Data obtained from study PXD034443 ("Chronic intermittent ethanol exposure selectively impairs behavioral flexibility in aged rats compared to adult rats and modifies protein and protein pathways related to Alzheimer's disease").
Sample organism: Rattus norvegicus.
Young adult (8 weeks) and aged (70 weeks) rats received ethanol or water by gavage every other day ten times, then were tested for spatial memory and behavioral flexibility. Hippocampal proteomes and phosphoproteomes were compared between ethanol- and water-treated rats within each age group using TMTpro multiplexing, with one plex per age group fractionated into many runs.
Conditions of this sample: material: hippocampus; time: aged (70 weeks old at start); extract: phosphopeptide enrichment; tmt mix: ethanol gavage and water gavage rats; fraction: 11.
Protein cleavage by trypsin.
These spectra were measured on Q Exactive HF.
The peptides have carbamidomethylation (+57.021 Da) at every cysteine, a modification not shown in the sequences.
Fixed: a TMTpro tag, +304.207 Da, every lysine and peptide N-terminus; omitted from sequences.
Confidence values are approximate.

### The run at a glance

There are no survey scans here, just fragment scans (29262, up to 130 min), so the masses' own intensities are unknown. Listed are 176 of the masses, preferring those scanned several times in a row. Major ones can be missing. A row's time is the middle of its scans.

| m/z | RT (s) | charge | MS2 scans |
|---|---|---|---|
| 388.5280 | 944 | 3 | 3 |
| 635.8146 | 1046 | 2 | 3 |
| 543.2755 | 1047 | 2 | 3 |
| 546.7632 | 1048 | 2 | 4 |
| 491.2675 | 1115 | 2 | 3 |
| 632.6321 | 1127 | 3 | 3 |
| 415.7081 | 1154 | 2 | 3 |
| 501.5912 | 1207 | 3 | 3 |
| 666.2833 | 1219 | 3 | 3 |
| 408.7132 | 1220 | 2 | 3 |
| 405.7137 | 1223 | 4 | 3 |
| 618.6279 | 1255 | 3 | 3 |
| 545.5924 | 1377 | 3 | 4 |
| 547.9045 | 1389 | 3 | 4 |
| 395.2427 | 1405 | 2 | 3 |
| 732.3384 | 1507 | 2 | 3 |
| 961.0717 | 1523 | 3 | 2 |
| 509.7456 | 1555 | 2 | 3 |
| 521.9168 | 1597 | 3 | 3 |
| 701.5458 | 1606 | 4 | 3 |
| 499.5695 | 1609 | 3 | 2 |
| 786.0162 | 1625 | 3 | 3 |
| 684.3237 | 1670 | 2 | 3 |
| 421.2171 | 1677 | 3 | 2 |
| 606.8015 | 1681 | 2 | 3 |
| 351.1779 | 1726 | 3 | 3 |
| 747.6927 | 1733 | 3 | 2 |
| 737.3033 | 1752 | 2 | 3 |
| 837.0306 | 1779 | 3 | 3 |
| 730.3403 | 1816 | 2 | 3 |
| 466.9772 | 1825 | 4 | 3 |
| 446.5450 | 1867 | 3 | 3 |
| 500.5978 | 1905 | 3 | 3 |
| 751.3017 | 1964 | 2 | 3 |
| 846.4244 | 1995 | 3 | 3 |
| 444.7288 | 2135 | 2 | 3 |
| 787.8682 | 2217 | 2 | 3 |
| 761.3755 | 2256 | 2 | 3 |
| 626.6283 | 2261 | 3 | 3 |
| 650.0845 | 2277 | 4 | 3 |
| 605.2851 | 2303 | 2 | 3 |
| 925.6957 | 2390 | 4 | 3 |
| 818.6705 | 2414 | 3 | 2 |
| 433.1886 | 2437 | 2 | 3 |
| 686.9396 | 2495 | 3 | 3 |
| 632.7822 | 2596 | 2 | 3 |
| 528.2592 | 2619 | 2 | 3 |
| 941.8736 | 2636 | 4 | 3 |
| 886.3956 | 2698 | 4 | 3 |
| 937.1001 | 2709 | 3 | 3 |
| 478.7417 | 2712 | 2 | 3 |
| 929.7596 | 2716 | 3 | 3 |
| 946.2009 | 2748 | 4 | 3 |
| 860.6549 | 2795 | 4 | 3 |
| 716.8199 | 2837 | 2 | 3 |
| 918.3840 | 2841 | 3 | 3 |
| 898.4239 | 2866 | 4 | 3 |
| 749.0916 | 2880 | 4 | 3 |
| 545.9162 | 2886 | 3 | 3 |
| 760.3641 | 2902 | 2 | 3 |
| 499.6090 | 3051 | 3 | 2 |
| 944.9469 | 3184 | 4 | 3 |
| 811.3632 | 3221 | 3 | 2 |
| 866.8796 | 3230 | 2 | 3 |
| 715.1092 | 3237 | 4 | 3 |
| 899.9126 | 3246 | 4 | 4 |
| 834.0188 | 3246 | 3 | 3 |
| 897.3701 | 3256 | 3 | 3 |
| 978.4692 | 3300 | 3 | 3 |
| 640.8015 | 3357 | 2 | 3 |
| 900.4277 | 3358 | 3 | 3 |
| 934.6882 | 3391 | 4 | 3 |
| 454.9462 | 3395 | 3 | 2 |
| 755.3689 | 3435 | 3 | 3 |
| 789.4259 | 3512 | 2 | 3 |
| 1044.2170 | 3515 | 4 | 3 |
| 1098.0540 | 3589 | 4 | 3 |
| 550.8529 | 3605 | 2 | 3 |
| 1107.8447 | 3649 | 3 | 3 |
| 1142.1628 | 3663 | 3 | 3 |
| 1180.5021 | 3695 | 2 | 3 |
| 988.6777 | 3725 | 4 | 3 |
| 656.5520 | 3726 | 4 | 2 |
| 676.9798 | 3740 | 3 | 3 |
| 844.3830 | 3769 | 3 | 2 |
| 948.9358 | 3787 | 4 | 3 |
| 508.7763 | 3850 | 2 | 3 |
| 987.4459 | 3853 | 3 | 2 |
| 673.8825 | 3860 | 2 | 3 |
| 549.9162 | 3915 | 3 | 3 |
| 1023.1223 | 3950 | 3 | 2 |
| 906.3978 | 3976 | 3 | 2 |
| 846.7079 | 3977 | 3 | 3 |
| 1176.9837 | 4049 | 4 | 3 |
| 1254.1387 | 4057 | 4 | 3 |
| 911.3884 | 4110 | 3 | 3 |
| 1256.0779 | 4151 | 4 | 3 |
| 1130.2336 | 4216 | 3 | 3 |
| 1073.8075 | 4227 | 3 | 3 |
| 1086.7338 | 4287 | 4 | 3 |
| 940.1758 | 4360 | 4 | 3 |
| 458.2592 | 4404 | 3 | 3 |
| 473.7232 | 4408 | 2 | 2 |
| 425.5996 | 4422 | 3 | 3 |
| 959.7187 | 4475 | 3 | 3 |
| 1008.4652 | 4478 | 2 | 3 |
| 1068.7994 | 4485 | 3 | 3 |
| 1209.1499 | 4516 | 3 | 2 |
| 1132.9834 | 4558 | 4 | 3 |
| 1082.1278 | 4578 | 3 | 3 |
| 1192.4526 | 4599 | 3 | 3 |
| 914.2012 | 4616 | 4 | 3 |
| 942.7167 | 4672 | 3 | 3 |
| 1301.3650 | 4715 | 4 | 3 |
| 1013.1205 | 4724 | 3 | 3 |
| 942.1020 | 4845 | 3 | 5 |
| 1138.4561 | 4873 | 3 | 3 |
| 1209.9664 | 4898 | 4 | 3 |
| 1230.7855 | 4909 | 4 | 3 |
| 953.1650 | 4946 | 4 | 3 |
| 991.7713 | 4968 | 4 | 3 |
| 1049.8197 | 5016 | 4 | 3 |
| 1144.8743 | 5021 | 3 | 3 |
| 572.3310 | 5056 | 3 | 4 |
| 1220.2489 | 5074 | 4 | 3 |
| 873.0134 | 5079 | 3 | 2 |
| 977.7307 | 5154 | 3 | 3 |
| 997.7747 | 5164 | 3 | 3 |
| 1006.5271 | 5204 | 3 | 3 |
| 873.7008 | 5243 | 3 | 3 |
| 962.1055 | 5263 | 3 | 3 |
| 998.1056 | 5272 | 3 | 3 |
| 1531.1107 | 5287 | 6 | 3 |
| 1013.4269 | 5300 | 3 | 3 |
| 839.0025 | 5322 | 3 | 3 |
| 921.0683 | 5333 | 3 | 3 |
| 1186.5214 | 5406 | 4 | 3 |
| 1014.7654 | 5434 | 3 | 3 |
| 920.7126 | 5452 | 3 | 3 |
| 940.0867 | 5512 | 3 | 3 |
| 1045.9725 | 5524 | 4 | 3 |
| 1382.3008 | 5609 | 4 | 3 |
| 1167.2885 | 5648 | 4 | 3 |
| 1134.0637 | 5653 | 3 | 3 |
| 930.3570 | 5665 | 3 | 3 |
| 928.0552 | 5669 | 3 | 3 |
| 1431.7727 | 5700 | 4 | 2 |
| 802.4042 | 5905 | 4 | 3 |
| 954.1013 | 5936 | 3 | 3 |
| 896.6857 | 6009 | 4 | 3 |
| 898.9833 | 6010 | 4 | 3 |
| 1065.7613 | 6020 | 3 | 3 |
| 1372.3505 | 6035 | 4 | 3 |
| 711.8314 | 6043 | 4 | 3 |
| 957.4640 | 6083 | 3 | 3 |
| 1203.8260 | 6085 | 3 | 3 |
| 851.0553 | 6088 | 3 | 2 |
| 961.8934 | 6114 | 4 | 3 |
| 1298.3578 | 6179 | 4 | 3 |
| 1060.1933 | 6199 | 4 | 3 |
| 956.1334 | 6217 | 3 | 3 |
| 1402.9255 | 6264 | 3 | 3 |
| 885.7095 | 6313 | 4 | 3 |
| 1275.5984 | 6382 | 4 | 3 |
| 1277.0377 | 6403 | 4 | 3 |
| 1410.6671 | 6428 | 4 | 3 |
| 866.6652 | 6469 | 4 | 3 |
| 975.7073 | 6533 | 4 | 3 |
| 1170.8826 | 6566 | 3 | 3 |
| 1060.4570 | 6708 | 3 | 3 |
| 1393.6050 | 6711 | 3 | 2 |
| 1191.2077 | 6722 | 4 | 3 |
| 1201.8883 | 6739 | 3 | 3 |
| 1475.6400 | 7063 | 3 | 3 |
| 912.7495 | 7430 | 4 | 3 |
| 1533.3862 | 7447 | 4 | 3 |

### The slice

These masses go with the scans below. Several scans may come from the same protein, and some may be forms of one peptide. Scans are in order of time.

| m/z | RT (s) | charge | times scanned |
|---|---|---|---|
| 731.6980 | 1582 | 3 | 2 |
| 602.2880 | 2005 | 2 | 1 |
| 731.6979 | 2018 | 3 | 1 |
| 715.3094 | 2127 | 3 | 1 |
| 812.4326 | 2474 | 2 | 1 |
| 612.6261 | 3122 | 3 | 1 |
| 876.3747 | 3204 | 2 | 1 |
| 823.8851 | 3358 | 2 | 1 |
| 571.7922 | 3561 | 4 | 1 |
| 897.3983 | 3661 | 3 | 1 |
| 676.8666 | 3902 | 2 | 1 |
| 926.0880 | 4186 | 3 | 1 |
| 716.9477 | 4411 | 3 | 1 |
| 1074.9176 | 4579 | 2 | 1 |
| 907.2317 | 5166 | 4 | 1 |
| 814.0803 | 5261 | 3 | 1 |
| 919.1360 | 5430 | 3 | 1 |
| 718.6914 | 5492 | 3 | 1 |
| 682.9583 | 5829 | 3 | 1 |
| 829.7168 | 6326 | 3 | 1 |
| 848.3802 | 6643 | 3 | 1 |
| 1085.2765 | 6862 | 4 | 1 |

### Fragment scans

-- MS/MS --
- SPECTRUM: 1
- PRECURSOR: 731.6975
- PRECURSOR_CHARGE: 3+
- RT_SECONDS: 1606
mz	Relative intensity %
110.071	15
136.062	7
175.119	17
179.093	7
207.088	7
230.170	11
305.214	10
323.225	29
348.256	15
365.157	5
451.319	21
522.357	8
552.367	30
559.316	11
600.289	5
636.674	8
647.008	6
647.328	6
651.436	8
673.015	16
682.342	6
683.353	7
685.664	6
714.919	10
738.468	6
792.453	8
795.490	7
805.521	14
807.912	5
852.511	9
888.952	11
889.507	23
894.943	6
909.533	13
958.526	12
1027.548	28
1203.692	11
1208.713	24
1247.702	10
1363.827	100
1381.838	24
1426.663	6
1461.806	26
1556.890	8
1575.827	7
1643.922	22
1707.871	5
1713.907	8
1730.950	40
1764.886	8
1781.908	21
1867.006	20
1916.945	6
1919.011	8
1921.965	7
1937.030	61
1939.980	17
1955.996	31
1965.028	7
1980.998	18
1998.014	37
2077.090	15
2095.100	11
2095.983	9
Sequences that fit:
  ASSHS(ph)SQSQGGGSVTK	0.35
  ASS(ph)HSSQSQGGGSVTK	0.25
  AS(ph)SHSSQSQGGGSVTK	0.10
  ASSHSS(ph)QSQGGGSVTK	0.10
The peaks do not settle the modification site.
What each peak is, taking the likeliest candidate: imm. H at 110.071, cleaved tag at 305.214, a1 at 348.256, y1 at 451.319, y2 at 552.367, y3 at 651.436, y4 at 738.468, y5 at 795.490, y6 at 852.511, y7 at 909.533

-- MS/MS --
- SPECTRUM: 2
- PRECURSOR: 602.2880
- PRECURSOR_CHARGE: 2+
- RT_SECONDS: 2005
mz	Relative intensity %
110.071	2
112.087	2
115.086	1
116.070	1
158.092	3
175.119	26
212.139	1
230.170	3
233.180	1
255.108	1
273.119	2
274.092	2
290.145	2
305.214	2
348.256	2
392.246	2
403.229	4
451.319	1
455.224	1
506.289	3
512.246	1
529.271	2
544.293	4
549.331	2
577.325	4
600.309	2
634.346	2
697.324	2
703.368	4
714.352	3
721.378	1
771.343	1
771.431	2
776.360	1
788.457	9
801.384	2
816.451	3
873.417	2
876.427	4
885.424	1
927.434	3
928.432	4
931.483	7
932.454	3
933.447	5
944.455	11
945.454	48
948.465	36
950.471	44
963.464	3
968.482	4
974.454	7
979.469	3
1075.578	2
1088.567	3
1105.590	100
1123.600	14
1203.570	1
Sequences that fit:
  SNAGS(ph)LDR	0.99
What each peak is: imm. R-NH3 at 112.087, y1-NH3 at 158.092, y1 at 175.119, y2-NH3 at 273.119, y2 at 290.145, cleaved tag at 305.214, b1 at 392.246, y3 at 403.229, b2 at 506.289, y5-H3PO4 at 529.271, a3 at 549.331, b3 at 577.325, y6-H3PO4 at 600.309, b4 at 634.346, b5-H3PO4 at 703.368, y7-H3PO4 at 714.352, b6-H3PO4 at 816.451, b7-H3PO4 at 931.483, precursor at 1203.570

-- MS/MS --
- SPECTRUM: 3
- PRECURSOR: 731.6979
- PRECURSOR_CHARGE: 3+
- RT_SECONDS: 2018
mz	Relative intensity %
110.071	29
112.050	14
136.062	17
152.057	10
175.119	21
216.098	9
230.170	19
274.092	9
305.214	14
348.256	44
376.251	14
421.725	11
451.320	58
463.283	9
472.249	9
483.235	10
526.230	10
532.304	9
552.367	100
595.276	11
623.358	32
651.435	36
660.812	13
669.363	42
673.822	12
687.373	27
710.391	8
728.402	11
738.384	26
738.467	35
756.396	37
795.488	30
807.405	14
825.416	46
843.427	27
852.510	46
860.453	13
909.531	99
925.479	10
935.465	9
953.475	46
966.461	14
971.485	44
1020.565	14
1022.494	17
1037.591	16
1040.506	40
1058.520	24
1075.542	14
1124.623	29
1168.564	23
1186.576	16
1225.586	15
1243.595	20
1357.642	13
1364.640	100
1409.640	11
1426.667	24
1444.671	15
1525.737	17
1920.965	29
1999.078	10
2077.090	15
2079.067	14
Sequences that fit:
  ASSHS(ph)SQSQGGGSVTK	0.70
  ASSHSS(ph)QSQGGGSVTK	0.20
  ASS(ph)HSSQSQGGGSVTK	0.10
The peaks do not settle the modification site.
What each peak is, taking the likeliest candidate: imm. H at 110.071, internal SQ at 216.098, cleaved tag at 305.214, a1 at 348.256, b1 at 376.251, y1 at 451.320, b2 at 463.283, b7-H2O^2 at 526.230, b3-H2O at 532.304, y2 at 552.367, y3 at 651.435, b4-H2O at 669.363, b4 at 687.373, y4 at 738.467, b5-H3PO4 at 756.396, y5 at 795.488, b6-H3PO4 at 843.427, y6 at 852.510, y7 at 909.531, b7-H3PO4 at 971.485, y8-NH3 at 1020.565, y8 at 1037.591, b8-H3PO4 at 1058.520, y9 at 1124.623, b9-H3PO4 at 1186.576, b10-H3PO4 at 1243.595, b12-H3PO4 at 1357.642, b13-H3PO4 at 1444.671

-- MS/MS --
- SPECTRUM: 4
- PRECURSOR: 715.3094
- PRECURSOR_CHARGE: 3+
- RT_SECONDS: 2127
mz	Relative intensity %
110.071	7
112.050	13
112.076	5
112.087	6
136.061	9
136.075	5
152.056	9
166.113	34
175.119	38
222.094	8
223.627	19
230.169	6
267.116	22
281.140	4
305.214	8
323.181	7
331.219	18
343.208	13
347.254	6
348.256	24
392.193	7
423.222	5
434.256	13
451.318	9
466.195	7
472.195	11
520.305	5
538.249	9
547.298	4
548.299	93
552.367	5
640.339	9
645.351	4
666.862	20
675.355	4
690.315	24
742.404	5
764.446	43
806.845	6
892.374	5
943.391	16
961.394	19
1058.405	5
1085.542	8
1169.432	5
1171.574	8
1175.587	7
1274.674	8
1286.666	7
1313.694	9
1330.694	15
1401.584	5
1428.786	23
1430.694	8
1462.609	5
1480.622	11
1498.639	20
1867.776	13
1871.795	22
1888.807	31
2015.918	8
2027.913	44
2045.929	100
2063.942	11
Sequences that fit:
  ENPPVEDS(ph)SDEDDRR	0.90
  ENPPVEDSS(ph)DEDDRR	0.10
The peaks do not settle the modification site.
What each peak is, taking the likeliest candidate: imm. R-NH3 at 112.087, y2^2 at 166.113, y1 at 175.119, y3^2 at 223.627, y4^2 at 281.140, cleaved tag at 305.214, y2 at 331.219, internal PPVE at 423.222, b1 at 434.256, a2 at 520.305, internal PPVED at 538.249, b2 at 548.299, b3 at 645.351, y5 at 690.315, b4 at 742.404, y14-H3PO4^2 at 806.845, y7 at 892.374, y8-H3PO4 at 961.394, b7 at 1085.542, y12-H3PO4 at 1401.584, y13-H3PO4 at 1498.639

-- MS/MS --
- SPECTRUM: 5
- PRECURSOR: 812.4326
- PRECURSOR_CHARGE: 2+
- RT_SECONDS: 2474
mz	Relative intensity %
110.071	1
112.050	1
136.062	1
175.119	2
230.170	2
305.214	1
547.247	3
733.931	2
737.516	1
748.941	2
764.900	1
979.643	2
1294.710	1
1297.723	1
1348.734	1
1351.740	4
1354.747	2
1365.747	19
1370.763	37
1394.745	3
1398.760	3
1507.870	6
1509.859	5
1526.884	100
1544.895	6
Sequences that fit:
  KLESS(ph)ESR	0.35
  KLES(ph)SESR	0.35
  KLESSES(ph)R	0.20
The peaks do not settle the modification site.
What each peak is, taking the likeliest candidate: y1 at 175.119, cleaved tag at 305.214, y5-H3PO4 at 547.247, b1 at 737.516, b3 at 979.643

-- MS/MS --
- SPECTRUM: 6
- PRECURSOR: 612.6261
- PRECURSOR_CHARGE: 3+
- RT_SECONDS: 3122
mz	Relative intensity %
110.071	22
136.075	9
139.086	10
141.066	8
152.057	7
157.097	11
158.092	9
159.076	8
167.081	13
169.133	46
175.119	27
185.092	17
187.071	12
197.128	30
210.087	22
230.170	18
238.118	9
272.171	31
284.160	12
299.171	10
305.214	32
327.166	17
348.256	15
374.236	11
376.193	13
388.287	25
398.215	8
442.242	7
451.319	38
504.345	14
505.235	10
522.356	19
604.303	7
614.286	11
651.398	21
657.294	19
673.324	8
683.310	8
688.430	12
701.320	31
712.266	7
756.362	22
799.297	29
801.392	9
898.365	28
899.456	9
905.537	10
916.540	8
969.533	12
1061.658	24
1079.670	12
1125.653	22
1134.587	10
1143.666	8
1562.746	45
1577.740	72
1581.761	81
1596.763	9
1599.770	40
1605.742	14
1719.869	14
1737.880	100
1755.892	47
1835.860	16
Sequences that fit:
  LSMGSRES(ph)VEGSGR	0.65
  LS(ph)MGSRESVEGSGR	0.10
  LSMGS(ph)RESVEGSGR	0.10
The peaks do not settle the modification site.
What each peak is, taking the likeliest candidate: y1-NH3 at 158.092, y1 at 175.119, cleaved tag at 305.214, y4 at 376.193, y5 at 505.235, y6 at 604.303, y7-H3PO4 at 673.324, b8-H3PO4 at 1134.587, precursor at 1835.860

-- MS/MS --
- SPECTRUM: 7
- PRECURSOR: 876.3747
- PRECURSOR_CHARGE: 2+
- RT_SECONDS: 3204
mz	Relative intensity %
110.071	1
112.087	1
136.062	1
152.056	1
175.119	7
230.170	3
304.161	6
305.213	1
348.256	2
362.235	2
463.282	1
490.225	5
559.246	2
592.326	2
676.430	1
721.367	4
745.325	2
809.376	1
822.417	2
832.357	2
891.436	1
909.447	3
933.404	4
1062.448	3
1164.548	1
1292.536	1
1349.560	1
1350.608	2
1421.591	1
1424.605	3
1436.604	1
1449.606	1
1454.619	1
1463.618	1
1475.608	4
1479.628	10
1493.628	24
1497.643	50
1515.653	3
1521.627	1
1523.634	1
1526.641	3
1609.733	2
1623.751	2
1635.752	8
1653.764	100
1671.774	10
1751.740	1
Sequences that fit:
  GTEETSWS(ph)GEER	0.99
What each peak is: imm. R-NH3 at 112.087, y1 at 175.119, y2 at 304.161, cleaved tag at 305.213, b1 at 362.235, b2 at 463.282, y4 at 490.225, y5-H3PO4 at 559.246, b3 at 592.326, b4 at 721.367, y6-H3PO4 at 745.325, b5 at 822.417, y7-H3PO4 at 832.357, b6-H2O at 891.436, b6 at 909.447, y8-H3PO4 at 933.404, y9-H3PO4 at 1062.448, b8-H3PO4 at 1164.548, y11-H3PO4 at 1292.536, b10-H3PO4 at 1350.608, precursor at 1751.740

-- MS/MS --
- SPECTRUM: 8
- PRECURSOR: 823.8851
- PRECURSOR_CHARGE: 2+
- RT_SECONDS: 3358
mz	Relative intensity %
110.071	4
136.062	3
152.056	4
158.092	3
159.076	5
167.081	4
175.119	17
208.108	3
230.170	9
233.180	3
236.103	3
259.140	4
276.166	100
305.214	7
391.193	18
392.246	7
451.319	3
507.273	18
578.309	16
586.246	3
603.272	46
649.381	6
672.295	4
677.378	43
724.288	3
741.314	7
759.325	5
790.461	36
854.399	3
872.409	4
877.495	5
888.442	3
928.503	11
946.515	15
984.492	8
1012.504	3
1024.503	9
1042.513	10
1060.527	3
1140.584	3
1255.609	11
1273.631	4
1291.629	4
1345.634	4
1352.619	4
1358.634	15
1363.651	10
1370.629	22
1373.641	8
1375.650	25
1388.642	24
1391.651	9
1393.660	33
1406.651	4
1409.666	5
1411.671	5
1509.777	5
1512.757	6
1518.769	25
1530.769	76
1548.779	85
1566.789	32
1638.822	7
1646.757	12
Sequences that fit:
  SDAVISS(ph)PDDTR	0.99
What each peak is: y1-NH3 at 158.092, y1 at 175.119, y2-NH3 at 259.140, y2 at 276.166, cleaved tag at 305.214, y3 at 391.193, b1 at 392.246, b2 at 507.273, b3 at 578.309, y5-NH3 at 586.246, y5 at 603.272, a4 at 649.381, y6-H3PO4 at 672.295, b4 at 677.378, y7-H3PO4 at 759.325, b5 at 790.461, y8-H3PO4 at 872.409, b6 at 877.495, b7-H3PO4 at 946.515, y10-H3PO4 at 1042.513, b10-H3PO4 at 1273.631, precursor at 1646.757

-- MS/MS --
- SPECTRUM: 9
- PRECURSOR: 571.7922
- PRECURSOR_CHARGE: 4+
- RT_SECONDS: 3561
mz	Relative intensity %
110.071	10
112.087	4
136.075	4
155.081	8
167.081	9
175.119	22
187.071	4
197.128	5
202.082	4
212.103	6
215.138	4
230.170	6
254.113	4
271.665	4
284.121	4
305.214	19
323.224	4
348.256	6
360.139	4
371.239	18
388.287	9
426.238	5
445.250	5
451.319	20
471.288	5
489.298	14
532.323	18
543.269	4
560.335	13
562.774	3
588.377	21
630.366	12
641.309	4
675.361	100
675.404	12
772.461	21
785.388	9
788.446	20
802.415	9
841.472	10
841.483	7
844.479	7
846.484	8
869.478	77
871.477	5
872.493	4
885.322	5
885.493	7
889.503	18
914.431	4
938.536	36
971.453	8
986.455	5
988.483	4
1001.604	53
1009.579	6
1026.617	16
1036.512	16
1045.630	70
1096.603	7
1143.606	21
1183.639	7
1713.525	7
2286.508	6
Sequences that fit:
  PSADLTNSSAPS(ph)PSHK	0.99
What each peak is: imm. H at 110.071, cleaved tag at 305.214, y1 at 451.319, b2-H2O at 471.288, b2 at 489.298, b3 at 560.335, y2 at 588.377, y9^2 at 641.309, b4 at 675.361, y3 at 675.404, y4 at 772.461, b5 at 788.446, y5-H3PO4 at 841.483, b6-H2O at 871.477, y6-H3PO4 at 938.536, y7-H3PO4 at 1009.579, y6 at 1036.512, y8-H3PO4 at 1096.603, y9-H3PO4 at 1183.639

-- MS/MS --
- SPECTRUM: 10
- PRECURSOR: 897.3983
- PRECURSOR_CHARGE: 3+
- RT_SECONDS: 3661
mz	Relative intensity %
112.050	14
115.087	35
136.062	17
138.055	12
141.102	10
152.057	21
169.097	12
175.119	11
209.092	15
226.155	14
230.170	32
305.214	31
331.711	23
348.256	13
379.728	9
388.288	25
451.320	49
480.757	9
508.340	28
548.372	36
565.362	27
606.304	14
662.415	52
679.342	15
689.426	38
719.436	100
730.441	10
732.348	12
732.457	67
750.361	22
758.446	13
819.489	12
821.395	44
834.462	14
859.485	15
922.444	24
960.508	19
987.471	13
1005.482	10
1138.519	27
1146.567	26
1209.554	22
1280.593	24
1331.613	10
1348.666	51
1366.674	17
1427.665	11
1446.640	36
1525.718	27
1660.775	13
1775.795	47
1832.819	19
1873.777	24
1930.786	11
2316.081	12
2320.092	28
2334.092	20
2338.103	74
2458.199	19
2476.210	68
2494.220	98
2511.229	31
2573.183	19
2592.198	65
Sequences that fit:
  LRDS(ph)TSSAEDGEGS(ph)DGPGGK	0.80
  LRDSTSS(ph)AEDGEGS(ph)DGPGGK	0.10
  LRDSTS(ph)SAEDGEGS(ph)DGPGGK	0.05
The peaks do not settle the modification site.
What each peak is, taking the likeliest candidate: cleaved tag at 305.214, y4^2 at 331.711, b4-H3PO4^2 at 379.728, y1 at 451.320, y8-H3PO4^2 at 480.757, y2 at 508.340, y3 at 565.362, y4 at 662.415, b3 at 689.426, y5 at 719.436, b4-H3PO4 at 758.446, y6 at 834.462, y8-H3PO4 at 960.508, y10-H3PO4 at 1146.567, b9 at 1331.613, b10-H3PO4 at 1348.666, b10 at 1446.640, b15-H3PO4 at 1873.777, b16-H3PO4 at 1930.786

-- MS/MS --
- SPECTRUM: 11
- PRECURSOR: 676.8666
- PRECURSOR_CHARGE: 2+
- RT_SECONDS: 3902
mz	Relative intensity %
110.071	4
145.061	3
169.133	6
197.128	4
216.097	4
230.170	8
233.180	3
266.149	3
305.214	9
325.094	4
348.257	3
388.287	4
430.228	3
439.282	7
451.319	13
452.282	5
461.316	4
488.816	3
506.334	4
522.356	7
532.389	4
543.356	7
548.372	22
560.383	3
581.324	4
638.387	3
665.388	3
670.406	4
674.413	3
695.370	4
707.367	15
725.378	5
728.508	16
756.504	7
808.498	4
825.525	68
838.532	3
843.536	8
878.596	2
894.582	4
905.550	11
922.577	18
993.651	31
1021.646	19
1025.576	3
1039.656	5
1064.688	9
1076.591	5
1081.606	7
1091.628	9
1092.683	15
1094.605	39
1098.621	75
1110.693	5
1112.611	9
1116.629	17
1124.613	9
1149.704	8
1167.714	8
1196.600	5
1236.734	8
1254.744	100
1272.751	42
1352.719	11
Sequences that fit:
  RVPVSPVAGS(ph)	0.85
  RVPVS(ph)PVAGS	0.10
The peaks do not settle the modification site.
What each peak is, taking the likeliest candidate: y2-H3PO4 at 145.061, y3-H3PO4 at 216.097, cleaved tag at 305.214, b1 at 461.316, a2 at 532.389, b2-NH3 at 543.356, b2 at 560.383, y8-H3PO4 at 695.370, a4 at 728.508, b4 at 756.504, b5-H2O at 825.525, b5 at 843.536, b6-H2O at 922.577, b7-H2O at 1021.646, b7 at 1039.656, b8-H2O at 1092.683, b8 at 1110.693, b9-H2O at 1149.704, b9 at 1167.714, precursor at 1352.719

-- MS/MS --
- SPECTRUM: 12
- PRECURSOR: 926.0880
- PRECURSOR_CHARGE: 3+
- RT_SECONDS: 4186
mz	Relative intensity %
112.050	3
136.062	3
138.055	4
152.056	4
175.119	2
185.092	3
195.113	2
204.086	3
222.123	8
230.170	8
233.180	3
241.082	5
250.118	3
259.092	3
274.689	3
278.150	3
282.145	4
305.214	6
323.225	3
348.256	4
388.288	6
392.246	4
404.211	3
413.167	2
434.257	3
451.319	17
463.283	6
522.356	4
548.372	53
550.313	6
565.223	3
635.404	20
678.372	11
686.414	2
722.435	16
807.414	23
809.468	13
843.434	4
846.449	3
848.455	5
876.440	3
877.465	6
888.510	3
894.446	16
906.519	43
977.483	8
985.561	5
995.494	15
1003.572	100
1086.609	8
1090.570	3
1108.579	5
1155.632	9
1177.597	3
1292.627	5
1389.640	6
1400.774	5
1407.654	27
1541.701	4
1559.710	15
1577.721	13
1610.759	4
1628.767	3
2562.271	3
Sequences that fit:
  SASQESTLS(ph)DDST(ph)PPSSSPK	0.80
  SASQESTLS(ph)DDS(ph)TPPSSSPK	0.10
  SASQESTLSDDS(ph)T(ph)PPSSSPK	0.10
The peaks do not settle the modification site.
What each peak is, taking the likeliest candidate: internal PS at 185.092, internal PP at 195.113, y2^2 at 274.689, internal PPS at 282.145, cleaved tag at 305.214, b1 at 392.246, y1 at 451.319, b2 at 463.283, y2 at 548.372, b3 at 550.313, y3 at 635.404, b4 at 678.372, y4 at 722.435, b5 at 807.414, y5 at 809.468, b6-H2O at 876.440, y6-H2O at 888.510, b6 at 894.446, y6 at 906.519, b7-H2O at 977.483, y7-H2O at 985.561, b7 at 995.494, y7 at 1003.572, y8-H3PO4 at 1086.609, b8-H2O at 1090.570, b8 at 1108.579, b9-H3PO4 at 1177.597, b10-H3PO4 at 1292.627, b11-H3PO4 at 1407.654

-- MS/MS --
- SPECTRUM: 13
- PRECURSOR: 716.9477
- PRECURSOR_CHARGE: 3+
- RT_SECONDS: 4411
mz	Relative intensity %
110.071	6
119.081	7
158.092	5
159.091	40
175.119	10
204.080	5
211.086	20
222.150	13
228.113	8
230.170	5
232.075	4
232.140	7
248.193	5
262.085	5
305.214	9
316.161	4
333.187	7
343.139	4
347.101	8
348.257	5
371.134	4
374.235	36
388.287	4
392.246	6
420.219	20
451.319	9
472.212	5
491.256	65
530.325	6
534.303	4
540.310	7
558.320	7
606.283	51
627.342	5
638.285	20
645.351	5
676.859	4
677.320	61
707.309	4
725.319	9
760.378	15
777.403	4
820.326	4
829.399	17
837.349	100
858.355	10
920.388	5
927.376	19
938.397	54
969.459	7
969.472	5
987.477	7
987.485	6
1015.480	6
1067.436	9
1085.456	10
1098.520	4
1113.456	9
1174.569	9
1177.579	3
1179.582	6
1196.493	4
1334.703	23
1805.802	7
Sequences that fit:
  S(ph)PSSDS(ph)WTCADASTGR	0.98
What each peak is: y1-NH3 at 158.092, imm. W at 159.091, y1 at 175.119, internal CA-CO at 204.080, internal CA at 232.075, y2 at 232.140, internal TC at 262.085, cleaved tag at 305.214, y3-NH3 at 316.161, y3 at 333.187, internal CAD at 347.101, y4 at 420.219, b1 at 472.212, y5 at 491.256, b3-H3PO4 at 558.320, y6 at 606.283, b3-H2O at 638.285, b4-H3PO4 at 645.351, y7 at 677.320, b4-H2O at 725.319, b5-H3PO4 at 760.378, y8-NH3 at 820.326, y8 at 837.349, b5 at 858.355, y9-H2O at 920.388, b6-H3PO4 at 927.376, y9 at 938.397, b7-H3PO4 at 1113.456

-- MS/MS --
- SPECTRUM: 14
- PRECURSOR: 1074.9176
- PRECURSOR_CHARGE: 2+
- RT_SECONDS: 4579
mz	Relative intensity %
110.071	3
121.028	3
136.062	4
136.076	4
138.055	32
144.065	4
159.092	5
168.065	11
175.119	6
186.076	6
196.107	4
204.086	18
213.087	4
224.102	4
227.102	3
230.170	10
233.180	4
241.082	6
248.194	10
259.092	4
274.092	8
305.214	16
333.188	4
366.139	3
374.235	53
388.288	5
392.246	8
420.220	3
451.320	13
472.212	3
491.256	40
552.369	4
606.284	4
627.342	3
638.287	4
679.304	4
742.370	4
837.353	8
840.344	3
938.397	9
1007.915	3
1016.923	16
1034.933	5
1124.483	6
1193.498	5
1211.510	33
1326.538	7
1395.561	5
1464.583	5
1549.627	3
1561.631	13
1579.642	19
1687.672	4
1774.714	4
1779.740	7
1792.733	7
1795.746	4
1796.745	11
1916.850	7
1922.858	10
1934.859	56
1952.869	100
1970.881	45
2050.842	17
Same neutral mass as scan 13, at another charge, but 3 min later. A modification may sit on another residue here, which would move the fragments between the two sites. Recurring here: that scan's b1, y1, y3, y4, y5, y6, y8 and y9.
Sequences that fit:
  S(ph)PSS(ph)DSWTCADASTGR	0.70
  S(ph)PS(ph)SDSWTCADASTGR	0.30
The peaks do not settle the modification site.
What each peak is, taking the likeliest candidate: imm. W at 159.092, y1 at 175.119, cleaved tag at 305.214, y3 at 333.188, y4 at 420.220, b1 at 472.212, y5 at 491.256, y6 at 606.284, b3-H2O at 638.287, y8 at 837.353, b5-H3PO4 at 840.344, y9 at 938.397, y10 at 1124.483, y11-H2O at 1193.498, y11 at 1211.510, y12 at 1326.538, y13-H3PO4 at 1395.561, y15-H3PO4 at 1579.642

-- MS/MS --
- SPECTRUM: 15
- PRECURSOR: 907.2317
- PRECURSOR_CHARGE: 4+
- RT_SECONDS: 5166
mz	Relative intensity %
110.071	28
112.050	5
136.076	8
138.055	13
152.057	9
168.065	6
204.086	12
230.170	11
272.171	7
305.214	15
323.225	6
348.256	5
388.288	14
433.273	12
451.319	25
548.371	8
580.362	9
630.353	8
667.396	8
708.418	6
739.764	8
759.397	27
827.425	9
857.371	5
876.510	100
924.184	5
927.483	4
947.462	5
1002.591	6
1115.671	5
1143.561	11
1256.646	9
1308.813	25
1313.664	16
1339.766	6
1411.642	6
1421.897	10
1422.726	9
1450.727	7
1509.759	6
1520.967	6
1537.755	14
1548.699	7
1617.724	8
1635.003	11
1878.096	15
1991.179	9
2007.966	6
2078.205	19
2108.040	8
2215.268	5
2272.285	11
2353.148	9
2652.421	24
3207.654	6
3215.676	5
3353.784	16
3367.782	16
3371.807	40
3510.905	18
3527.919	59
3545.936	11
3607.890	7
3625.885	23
Sequences that fit:
  QQS(ph)EPASELGHSLNENVLKPAQEK	0.99
What each peak is: imm. H at 110.071, cleaved tag at 305.214, b1 at 433.273, y1 at 451.319, y2 at 580.362, b3-H3PO4 at 630.353, y3 at 708.418, b4-H3PO4 at 759.397, b4 at 857.371, y5 at 876.510, b6-H3PO4 at 927.483, b15-H3PO4^2 at 947.462, b8-H3PO4 at 1143.561, b9-H3PO4 at 1256.646, y6 at 1308.813, b10-H3PO4 at 1313.664, b10 at 1411.642, y7 at 1421.897, b11-H3PO4 at 1450.727, y8 at 1520.967, b12-H3PO4 at 1537.755, b11 at 1548.699, b12-H2O at 1617.724, y9 at 1635.003, y11 at 1878.096, y12 at 1991.179, b16-H3PO4 at 2007.966, y13 at 2078.205, y14 at 2215.268, y15 at 2272.285, b19-H3PO4 at 2652.421, precursor at 3625.885

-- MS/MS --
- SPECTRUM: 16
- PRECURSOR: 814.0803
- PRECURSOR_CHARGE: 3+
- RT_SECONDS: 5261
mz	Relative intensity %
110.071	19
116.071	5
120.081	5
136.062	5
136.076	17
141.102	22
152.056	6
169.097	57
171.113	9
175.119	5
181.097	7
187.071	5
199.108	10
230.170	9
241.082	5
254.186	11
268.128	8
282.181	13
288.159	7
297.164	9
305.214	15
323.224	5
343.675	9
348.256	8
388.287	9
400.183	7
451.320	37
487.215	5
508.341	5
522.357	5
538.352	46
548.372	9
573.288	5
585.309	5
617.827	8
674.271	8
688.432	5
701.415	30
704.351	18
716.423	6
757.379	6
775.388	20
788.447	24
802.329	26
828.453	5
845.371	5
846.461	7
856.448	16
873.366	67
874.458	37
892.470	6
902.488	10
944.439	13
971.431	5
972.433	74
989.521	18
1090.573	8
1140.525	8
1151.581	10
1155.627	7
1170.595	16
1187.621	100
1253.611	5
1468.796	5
Sequences that fit:
  SS(ph)DQAVPAIPTSNSYSK	0.70
  S(ph)SDQAVPAIPTSNSYSK	0.25
The peaks do not settle the modification site.
What each peak is, taking the likeliest candidate: imm. Y at 136.076, internal PA-CO at 141.102, internal PA at 169.097, internal AV at 171.113, internal PT-H2O at 181.097, internal PT at 199.108, internal PAI at 282.181, cleaved tag at 305.214, internal PTSN at 400.183, y1 at 451.320, internal PTSNS at 487.215, y2 at 538.352, y8-H2O^2 at 585.309, b3 at 674.271, y3 at 701.415, b4-H3PO4 at 704.351, b5-H3PO4 at 775.388, y4 at 788.447, b4 at 802.329, a5 at 845.371, b5 at 873.366, b6-H3PO4 at 874.458, y5 at 902.488, a6 at 944.439, b6 at 972.433, y6 at 989.521, y7 at 1090.573, b8 at 1140.525, b9-H3PO4 at 1155.627, y8-NH3 at 1170.595, y8 at 1187.621, b9 at 1253.611, y11 at 1468.796

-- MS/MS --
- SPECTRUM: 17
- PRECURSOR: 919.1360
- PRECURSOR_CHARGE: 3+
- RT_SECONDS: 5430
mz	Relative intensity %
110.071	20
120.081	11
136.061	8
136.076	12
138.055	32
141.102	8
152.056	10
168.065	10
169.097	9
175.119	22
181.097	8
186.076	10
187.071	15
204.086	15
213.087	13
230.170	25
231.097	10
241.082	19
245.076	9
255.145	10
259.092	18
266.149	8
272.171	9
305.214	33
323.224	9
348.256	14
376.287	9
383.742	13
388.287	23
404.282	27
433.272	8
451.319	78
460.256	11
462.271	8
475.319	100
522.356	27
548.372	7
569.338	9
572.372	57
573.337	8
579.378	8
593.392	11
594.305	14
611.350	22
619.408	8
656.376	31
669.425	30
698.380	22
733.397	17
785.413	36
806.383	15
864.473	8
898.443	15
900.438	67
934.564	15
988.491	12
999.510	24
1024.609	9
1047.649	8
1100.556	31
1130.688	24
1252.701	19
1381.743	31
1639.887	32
Sequences that fit:
  VAPPPPALT(ph)PDSQTVDSSCK	0.85
  VAPPPPALTPDS(ph)QTVDSSCK	0.15
The peaks do not settle the modification site.
What each peak is, taking the likeliest candidate: internal AP-CO at 141.102, internal AP at 169.097, internal PD at 213.087, internal APP at 266.149, cleaved tag at 305.214, a1 at 376.287, b1 at 404.282, y1 at 451.319, internal PPPPA at 460.256, b2 at 475.319, b3 at 572.372, internal PPPPAL at 573.337, y2 at 611.350, b4 at 669.425, y3 at 698.380, y4 at 785.413, y5 at 900.438, b7 at 934.564, y6 at 999.510, b8 at 1047.649, y7 at 1100.556, b9-H3PO4 at 1130.688

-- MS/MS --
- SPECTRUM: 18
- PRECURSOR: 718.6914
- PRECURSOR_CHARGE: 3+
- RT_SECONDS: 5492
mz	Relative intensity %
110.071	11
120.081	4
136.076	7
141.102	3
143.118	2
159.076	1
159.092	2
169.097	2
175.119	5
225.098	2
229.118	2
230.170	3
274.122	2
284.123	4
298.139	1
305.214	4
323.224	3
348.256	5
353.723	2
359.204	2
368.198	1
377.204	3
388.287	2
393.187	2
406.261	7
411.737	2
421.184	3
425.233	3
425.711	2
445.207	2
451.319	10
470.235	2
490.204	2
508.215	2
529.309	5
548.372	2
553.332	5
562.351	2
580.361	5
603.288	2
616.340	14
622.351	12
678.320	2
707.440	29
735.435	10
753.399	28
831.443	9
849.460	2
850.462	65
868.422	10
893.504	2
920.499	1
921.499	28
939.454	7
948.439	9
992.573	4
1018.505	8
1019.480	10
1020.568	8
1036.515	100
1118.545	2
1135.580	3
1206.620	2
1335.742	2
Sequences that fit:
  TFS(ph)LDAVPADHSLGPSR	0.99
What each peak is: imm. H at 110.071, imm. F at 120.081, internal PA-CO at 141.102, internal PA at 169.097, y1 at 175.119, internal HS at 225.098, internal LD at 229.118, internal PAD at 284.123, cleaved tag at 305.214, y3 at 359.204, y7-H2O^2 at 368.198, y7^2 at 377.204, b1 at 406.261, internal PADH at 421.184, y8-H2O^2 at 425.711, y9^2 at 470.235, internal PADHS at 508.215, y5 at 529.309, b2 at 553.332, y6 at 616.340, b3-H3PO4 at 622.351, b4-H3PO4 at 735.435, y7 at 753.399, b5-H3PO4 at 850.462, y8 at 868.422, b6-H3PO4 at 921.499, y9 at 939.454, b5 at 948.439, y10-H2O at 1018.505, b6 at 1019.480, b7-H3PO4 at 1020.568, y10 at 1036.515, b7 at 1118.545, y11 at 1135.580, y12 at 1206.620

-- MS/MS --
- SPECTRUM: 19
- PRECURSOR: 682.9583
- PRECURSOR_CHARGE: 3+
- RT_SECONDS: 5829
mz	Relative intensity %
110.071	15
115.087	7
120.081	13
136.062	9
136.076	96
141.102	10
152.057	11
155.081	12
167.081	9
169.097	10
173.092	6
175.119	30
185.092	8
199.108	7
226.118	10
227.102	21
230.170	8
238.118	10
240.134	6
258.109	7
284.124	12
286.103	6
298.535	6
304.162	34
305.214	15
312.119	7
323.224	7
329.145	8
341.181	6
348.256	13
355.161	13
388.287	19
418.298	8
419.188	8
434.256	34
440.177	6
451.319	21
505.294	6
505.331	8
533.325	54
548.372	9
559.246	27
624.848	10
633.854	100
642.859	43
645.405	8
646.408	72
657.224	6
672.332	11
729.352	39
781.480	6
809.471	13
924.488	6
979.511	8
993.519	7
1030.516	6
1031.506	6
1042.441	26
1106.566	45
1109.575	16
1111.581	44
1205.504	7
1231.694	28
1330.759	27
Sequences that fit:
  EVLYDS(ph)EGLS(ph)ADER	0.99
What each peak is: imm. Y at 136.076, y1 at 175.119, y2 at 304.162, cleaved tag at 305.214, y3 at 419.188, b1 at 434.256, a2 at 505.331, b2 at 533.325, y5-H3PO4 at 559.246, b3 at 646.408, y5 at 657.224, y6-H3PO4 at 672.332, y7-H3PO4 at 729.352, a4 at 781.480, b4 at 809.471, b6-H3PO4 at 993.519

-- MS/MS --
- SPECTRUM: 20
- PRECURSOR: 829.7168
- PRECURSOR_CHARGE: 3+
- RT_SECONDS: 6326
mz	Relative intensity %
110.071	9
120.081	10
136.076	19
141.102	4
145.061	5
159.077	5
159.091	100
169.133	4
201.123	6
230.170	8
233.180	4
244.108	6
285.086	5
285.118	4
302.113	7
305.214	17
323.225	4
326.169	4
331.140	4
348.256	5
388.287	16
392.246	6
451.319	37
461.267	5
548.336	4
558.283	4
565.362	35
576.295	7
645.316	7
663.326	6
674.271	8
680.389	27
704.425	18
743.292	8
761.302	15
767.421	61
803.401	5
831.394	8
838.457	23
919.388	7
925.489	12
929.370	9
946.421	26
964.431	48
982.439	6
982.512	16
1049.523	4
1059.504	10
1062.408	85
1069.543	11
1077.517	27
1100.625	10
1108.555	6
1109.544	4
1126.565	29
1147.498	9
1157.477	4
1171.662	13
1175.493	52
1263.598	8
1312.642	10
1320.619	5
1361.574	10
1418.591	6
Sequences that fit:
  SS(ph)DSWDIWGSGSASN(deam)NK	0.90
What each peak is: internal GS at 145.061, internal SA at 159.077, imm. W at 159.091, internal WG at 244.108, internal WD at 302.113, cleaved tag at 305.214, internal WGS at 331.140, b1 at 392.246, y1 at 451.319, b2-H3PO4 at 461.267, y2-NH3 at 548.336, y2 at 565.362, b3-H3PO4 at 576.295, b4-H3PO4 at 663.326, b3 at 674.271, y3 at 680.389, b4-H2O at 743.292, b4 at 761.302, y4 at 767.421, y5 at 838.457, y6 at 925.489, b5-H2O at 929.370, b6-H3PO4 at 964.431, y7 at 982.512, b6 at 1062.408, y8 at 1069.543, b7-H3PO4 at 1077.517, y9-H2O at 1108.555, y9-NH3 at 1109.544, y9 at 1126.565, a7 at 1147.498, b7-H2O at 1157.477, b7 at 1175.493, b8-H3PO4 at 1263.598, y10 at 1312.642, b9-H3PO4 at 1320.619, b8 at 1361.574, b9 at 1418.591

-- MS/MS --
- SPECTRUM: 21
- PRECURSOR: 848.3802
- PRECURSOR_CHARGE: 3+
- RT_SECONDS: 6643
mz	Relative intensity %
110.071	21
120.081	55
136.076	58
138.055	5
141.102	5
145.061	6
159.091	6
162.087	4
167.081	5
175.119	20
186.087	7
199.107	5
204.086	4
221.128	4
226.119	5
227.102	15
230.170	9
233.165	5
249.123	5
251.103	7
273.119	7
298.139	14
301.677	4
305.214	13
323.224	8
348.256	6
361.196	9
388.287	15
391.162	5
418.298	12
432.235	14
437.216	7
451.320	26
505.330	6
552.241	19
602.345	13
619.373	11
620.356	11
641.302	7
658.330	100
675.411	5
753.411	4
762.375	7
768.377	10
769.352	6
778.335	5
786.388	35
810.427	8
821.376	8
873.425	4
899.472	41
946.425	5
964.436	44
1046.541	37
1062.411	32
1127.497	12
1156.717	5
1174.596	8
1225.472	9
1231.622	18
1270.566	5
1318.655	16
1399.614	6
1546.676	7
Sequences that fit:
  LSDCS(ph)DYSGQFLQPEAWR	0.55
  LS(ph)DCSDYSGQFLQPEAWR	0.45
The peaks do not settle the modification site.
What each peak is, taking the likeliest candidate: imm. F at 120.081, imm. Y at 136.076, internal SG at 145.061, imm. W at 159.091, y1 at 175.119, internal GQ at 186.087, internal PE-CO at 199.107, internal QP at 226.119, internal PE at 227.102, internal YS at 251.103, internal SGQ at 273.119, internal PEA at 298.139, cleaved tag at 305.214, y2 at 361.196, b1 at 418.298, y3 at 432.235, b2 at 505.330, b3-H2O at 602.345, b3 at 620.356, y5-NH3 at 641.302, y5 at 658.330, b4-H2O at 762.375, y6-H2O at 768.377, y6 at 786.388, y7 at 899.472, b6-H3PO4 at 964.436, y8 at 1046.541, b6 at 1062.411, b7-H3PO4 at 1127.497, y9 at 1174.596, b7 at 1225.472, y10 at 1231.622, y11 at 1318.655, b10-H3PO4 at 1399.614, b11-H3PO4 at 1546.676

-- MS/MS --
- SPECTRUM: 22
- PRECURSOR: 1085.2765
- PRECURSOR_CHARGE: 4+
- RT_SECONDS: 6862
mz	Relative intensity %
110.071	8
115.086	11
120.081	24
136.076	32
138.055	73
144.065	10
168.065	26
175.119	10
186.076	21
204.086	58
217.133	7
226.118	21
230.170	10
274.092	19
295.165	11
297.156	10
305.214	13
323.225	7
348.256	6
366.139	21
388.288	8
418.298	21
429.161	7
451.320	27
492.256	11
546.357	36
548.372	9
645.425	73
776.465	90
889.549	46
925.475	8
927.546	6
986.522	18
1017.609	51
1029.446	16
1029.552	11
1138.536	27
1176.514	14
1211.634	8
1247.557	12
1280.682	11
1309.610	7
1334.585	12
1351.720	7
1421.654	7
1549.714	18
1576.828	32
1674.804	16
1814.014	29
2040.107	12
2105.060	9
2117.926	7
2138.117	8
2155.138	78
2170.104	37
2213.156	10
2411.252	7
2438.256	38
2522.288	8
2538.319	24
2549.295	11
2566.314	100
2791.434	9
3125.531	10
Sequences that fit:
  LQVMIQPSEDIVRPEN(deam)GPEQPQAGS(ph)S(ph)ASKEAYI	0.90
What each peak is: imm. Y at 136.076, internal QP at 226.118, y2 at 295.165, internal PQA at 297.156, cleaved tag at 305.214, b1 at 418.298, internal PSED at 429.161, b2 at 546.357, b3 at 645.425, b4 at 776.465, b5 at 889.549, y5 at 927.546, b6 at 1017.609, y13-H3PO4 at 1674.804, b13 at 1814.014, b15 at 2040.107, b16-NH3 at 2138.117, b16 at 2155.138, b19 at 2438.256, a20 at 2538.319, b20-NH3 at 2549.295, b20 at 2566.314, b22 at 2791.434

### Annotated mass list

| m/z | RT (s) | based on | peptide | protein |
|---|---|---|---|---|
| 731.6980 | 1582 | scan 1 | ASSHS(ph)SQSQGGGSVTK (site uncertain) | Lmna |
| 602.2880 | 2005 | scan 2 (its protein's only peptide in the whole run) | SNAGS(ph)LDR | Uckl1 (rests on one peptide) |
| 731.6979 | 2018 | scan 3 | ASSHS(ph)SQSQGGGSVTK (site uncertain) | Lmna |
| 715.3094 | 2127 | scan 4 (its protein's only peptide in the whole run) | ENPPVEDS(ph)SDEDDRR (site uncertain) | Stt3b (rests on one peptide) |
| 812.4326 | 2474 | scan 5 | KLESS(ph)ESR (site uncertain) | Lmna |
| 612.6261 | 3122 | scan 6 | LSMGSRES(ph)VEGSGR (site uncertain) | Samd14 |
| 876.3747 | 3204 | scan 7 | GTEETSWS(ph)GEER | Scaf1 |
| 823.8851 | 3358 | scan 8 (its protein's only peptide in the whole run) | SDAVISS(ph)PDDTR | Ccdc91 (rests on one peptide) |
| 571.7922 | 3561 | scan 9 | PSADLTNSSAPS(ph)PSHK | Mark2 |
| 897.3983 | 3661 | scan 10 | LRDS(ph)TSSAEDGEGS(ph)DGPGGK (site uncertain) | Samd14 |
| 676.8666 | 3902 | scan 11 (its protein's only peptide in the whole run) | RVPVSPVAGS(ph) (site uncertain) | Rrp9 (rests on one peptide) |
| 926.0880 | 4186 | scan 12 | SASQESTLS(ph)DDST(ph)PPSSSPK (site uncertain) | Samd14 |
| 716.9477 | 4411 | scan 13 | S(ph)PSSDS(ph)WTCADASTGR | Arfgap1 |
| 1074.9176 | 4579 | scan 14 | S(ph)PSS(ph)DSWTCADASTGR (site uncertain) | Arfgap1 |
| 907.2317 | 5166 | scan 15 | QQS(ph)EPASELGHSLNENVLKPAQEK | Arfgap1 |
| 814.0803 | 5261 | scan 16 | SS(ph)DQAVPAIPTSNSYSK (site uncertain) | Mark2 |
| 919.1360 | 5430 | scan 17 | VAPPPPALT(ph)PDSQTVDSSCK (site uncertain) | Scaf1 |
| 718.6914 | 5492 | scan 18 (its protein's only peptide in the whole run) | TFS(ph)LDAVPADHSLGPSR | Rtkn (rests on one peptide) |
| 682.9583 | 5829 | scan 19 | EVLYDS(ph)EGLS(ph)ADER | Scaf1 |
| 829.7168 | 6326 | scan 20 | SS(ph)DSWDIWGSGSASN(deam)NK | Arfgap1 |
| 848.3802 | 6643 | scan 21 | LSDCS(ph)DYSGQFLQPEAWR (site uncertain) | Cacng7 |
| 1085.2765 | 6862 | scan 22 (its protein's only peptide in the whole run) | LQVMIQPSEDIVRPEN(deam)GPEQPQAGS(ph)S(ph)ASKEAYI | Slc6a1 (rests on one peptide) |

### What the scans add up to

- Scans 1, 3 and 5: 2 peptides of Prelamin-A/C (Lmna, P48679). These scans cover residues 402-417 and 420-427 of its 665 residues.
- Scans 6, 10 and 12: 3 peptides of Sterile alpha motif domain-containing protein 14 (Samd14, Q5BJU3). These scans cover residues 51-70, 216-229 and 271-290 of its 417 residues.
- Scans 7, 17 and 19: 3 peptides of Splicing factor, arginine/serine-rich 19 (Scaf1, Q63624). These scans cover residues 688-701, 907-918 and 930-949 of its 1258 residues.
- Scans 9 and 16: 2 peptides of Serine/threonine-protein kinase MARK2 (Mark2, O08679). These scans cover residues 379-394 and 408-424 of its 722 residues.
- Scans 13, 14, 15 and 20: 3 peptides of ADP-ribosylation factor GTPase-activating protein 1 (Arfgap1, Q3S4A4). These scans cover residues 245-268, 352-367 and 369-385 of its 425 residues.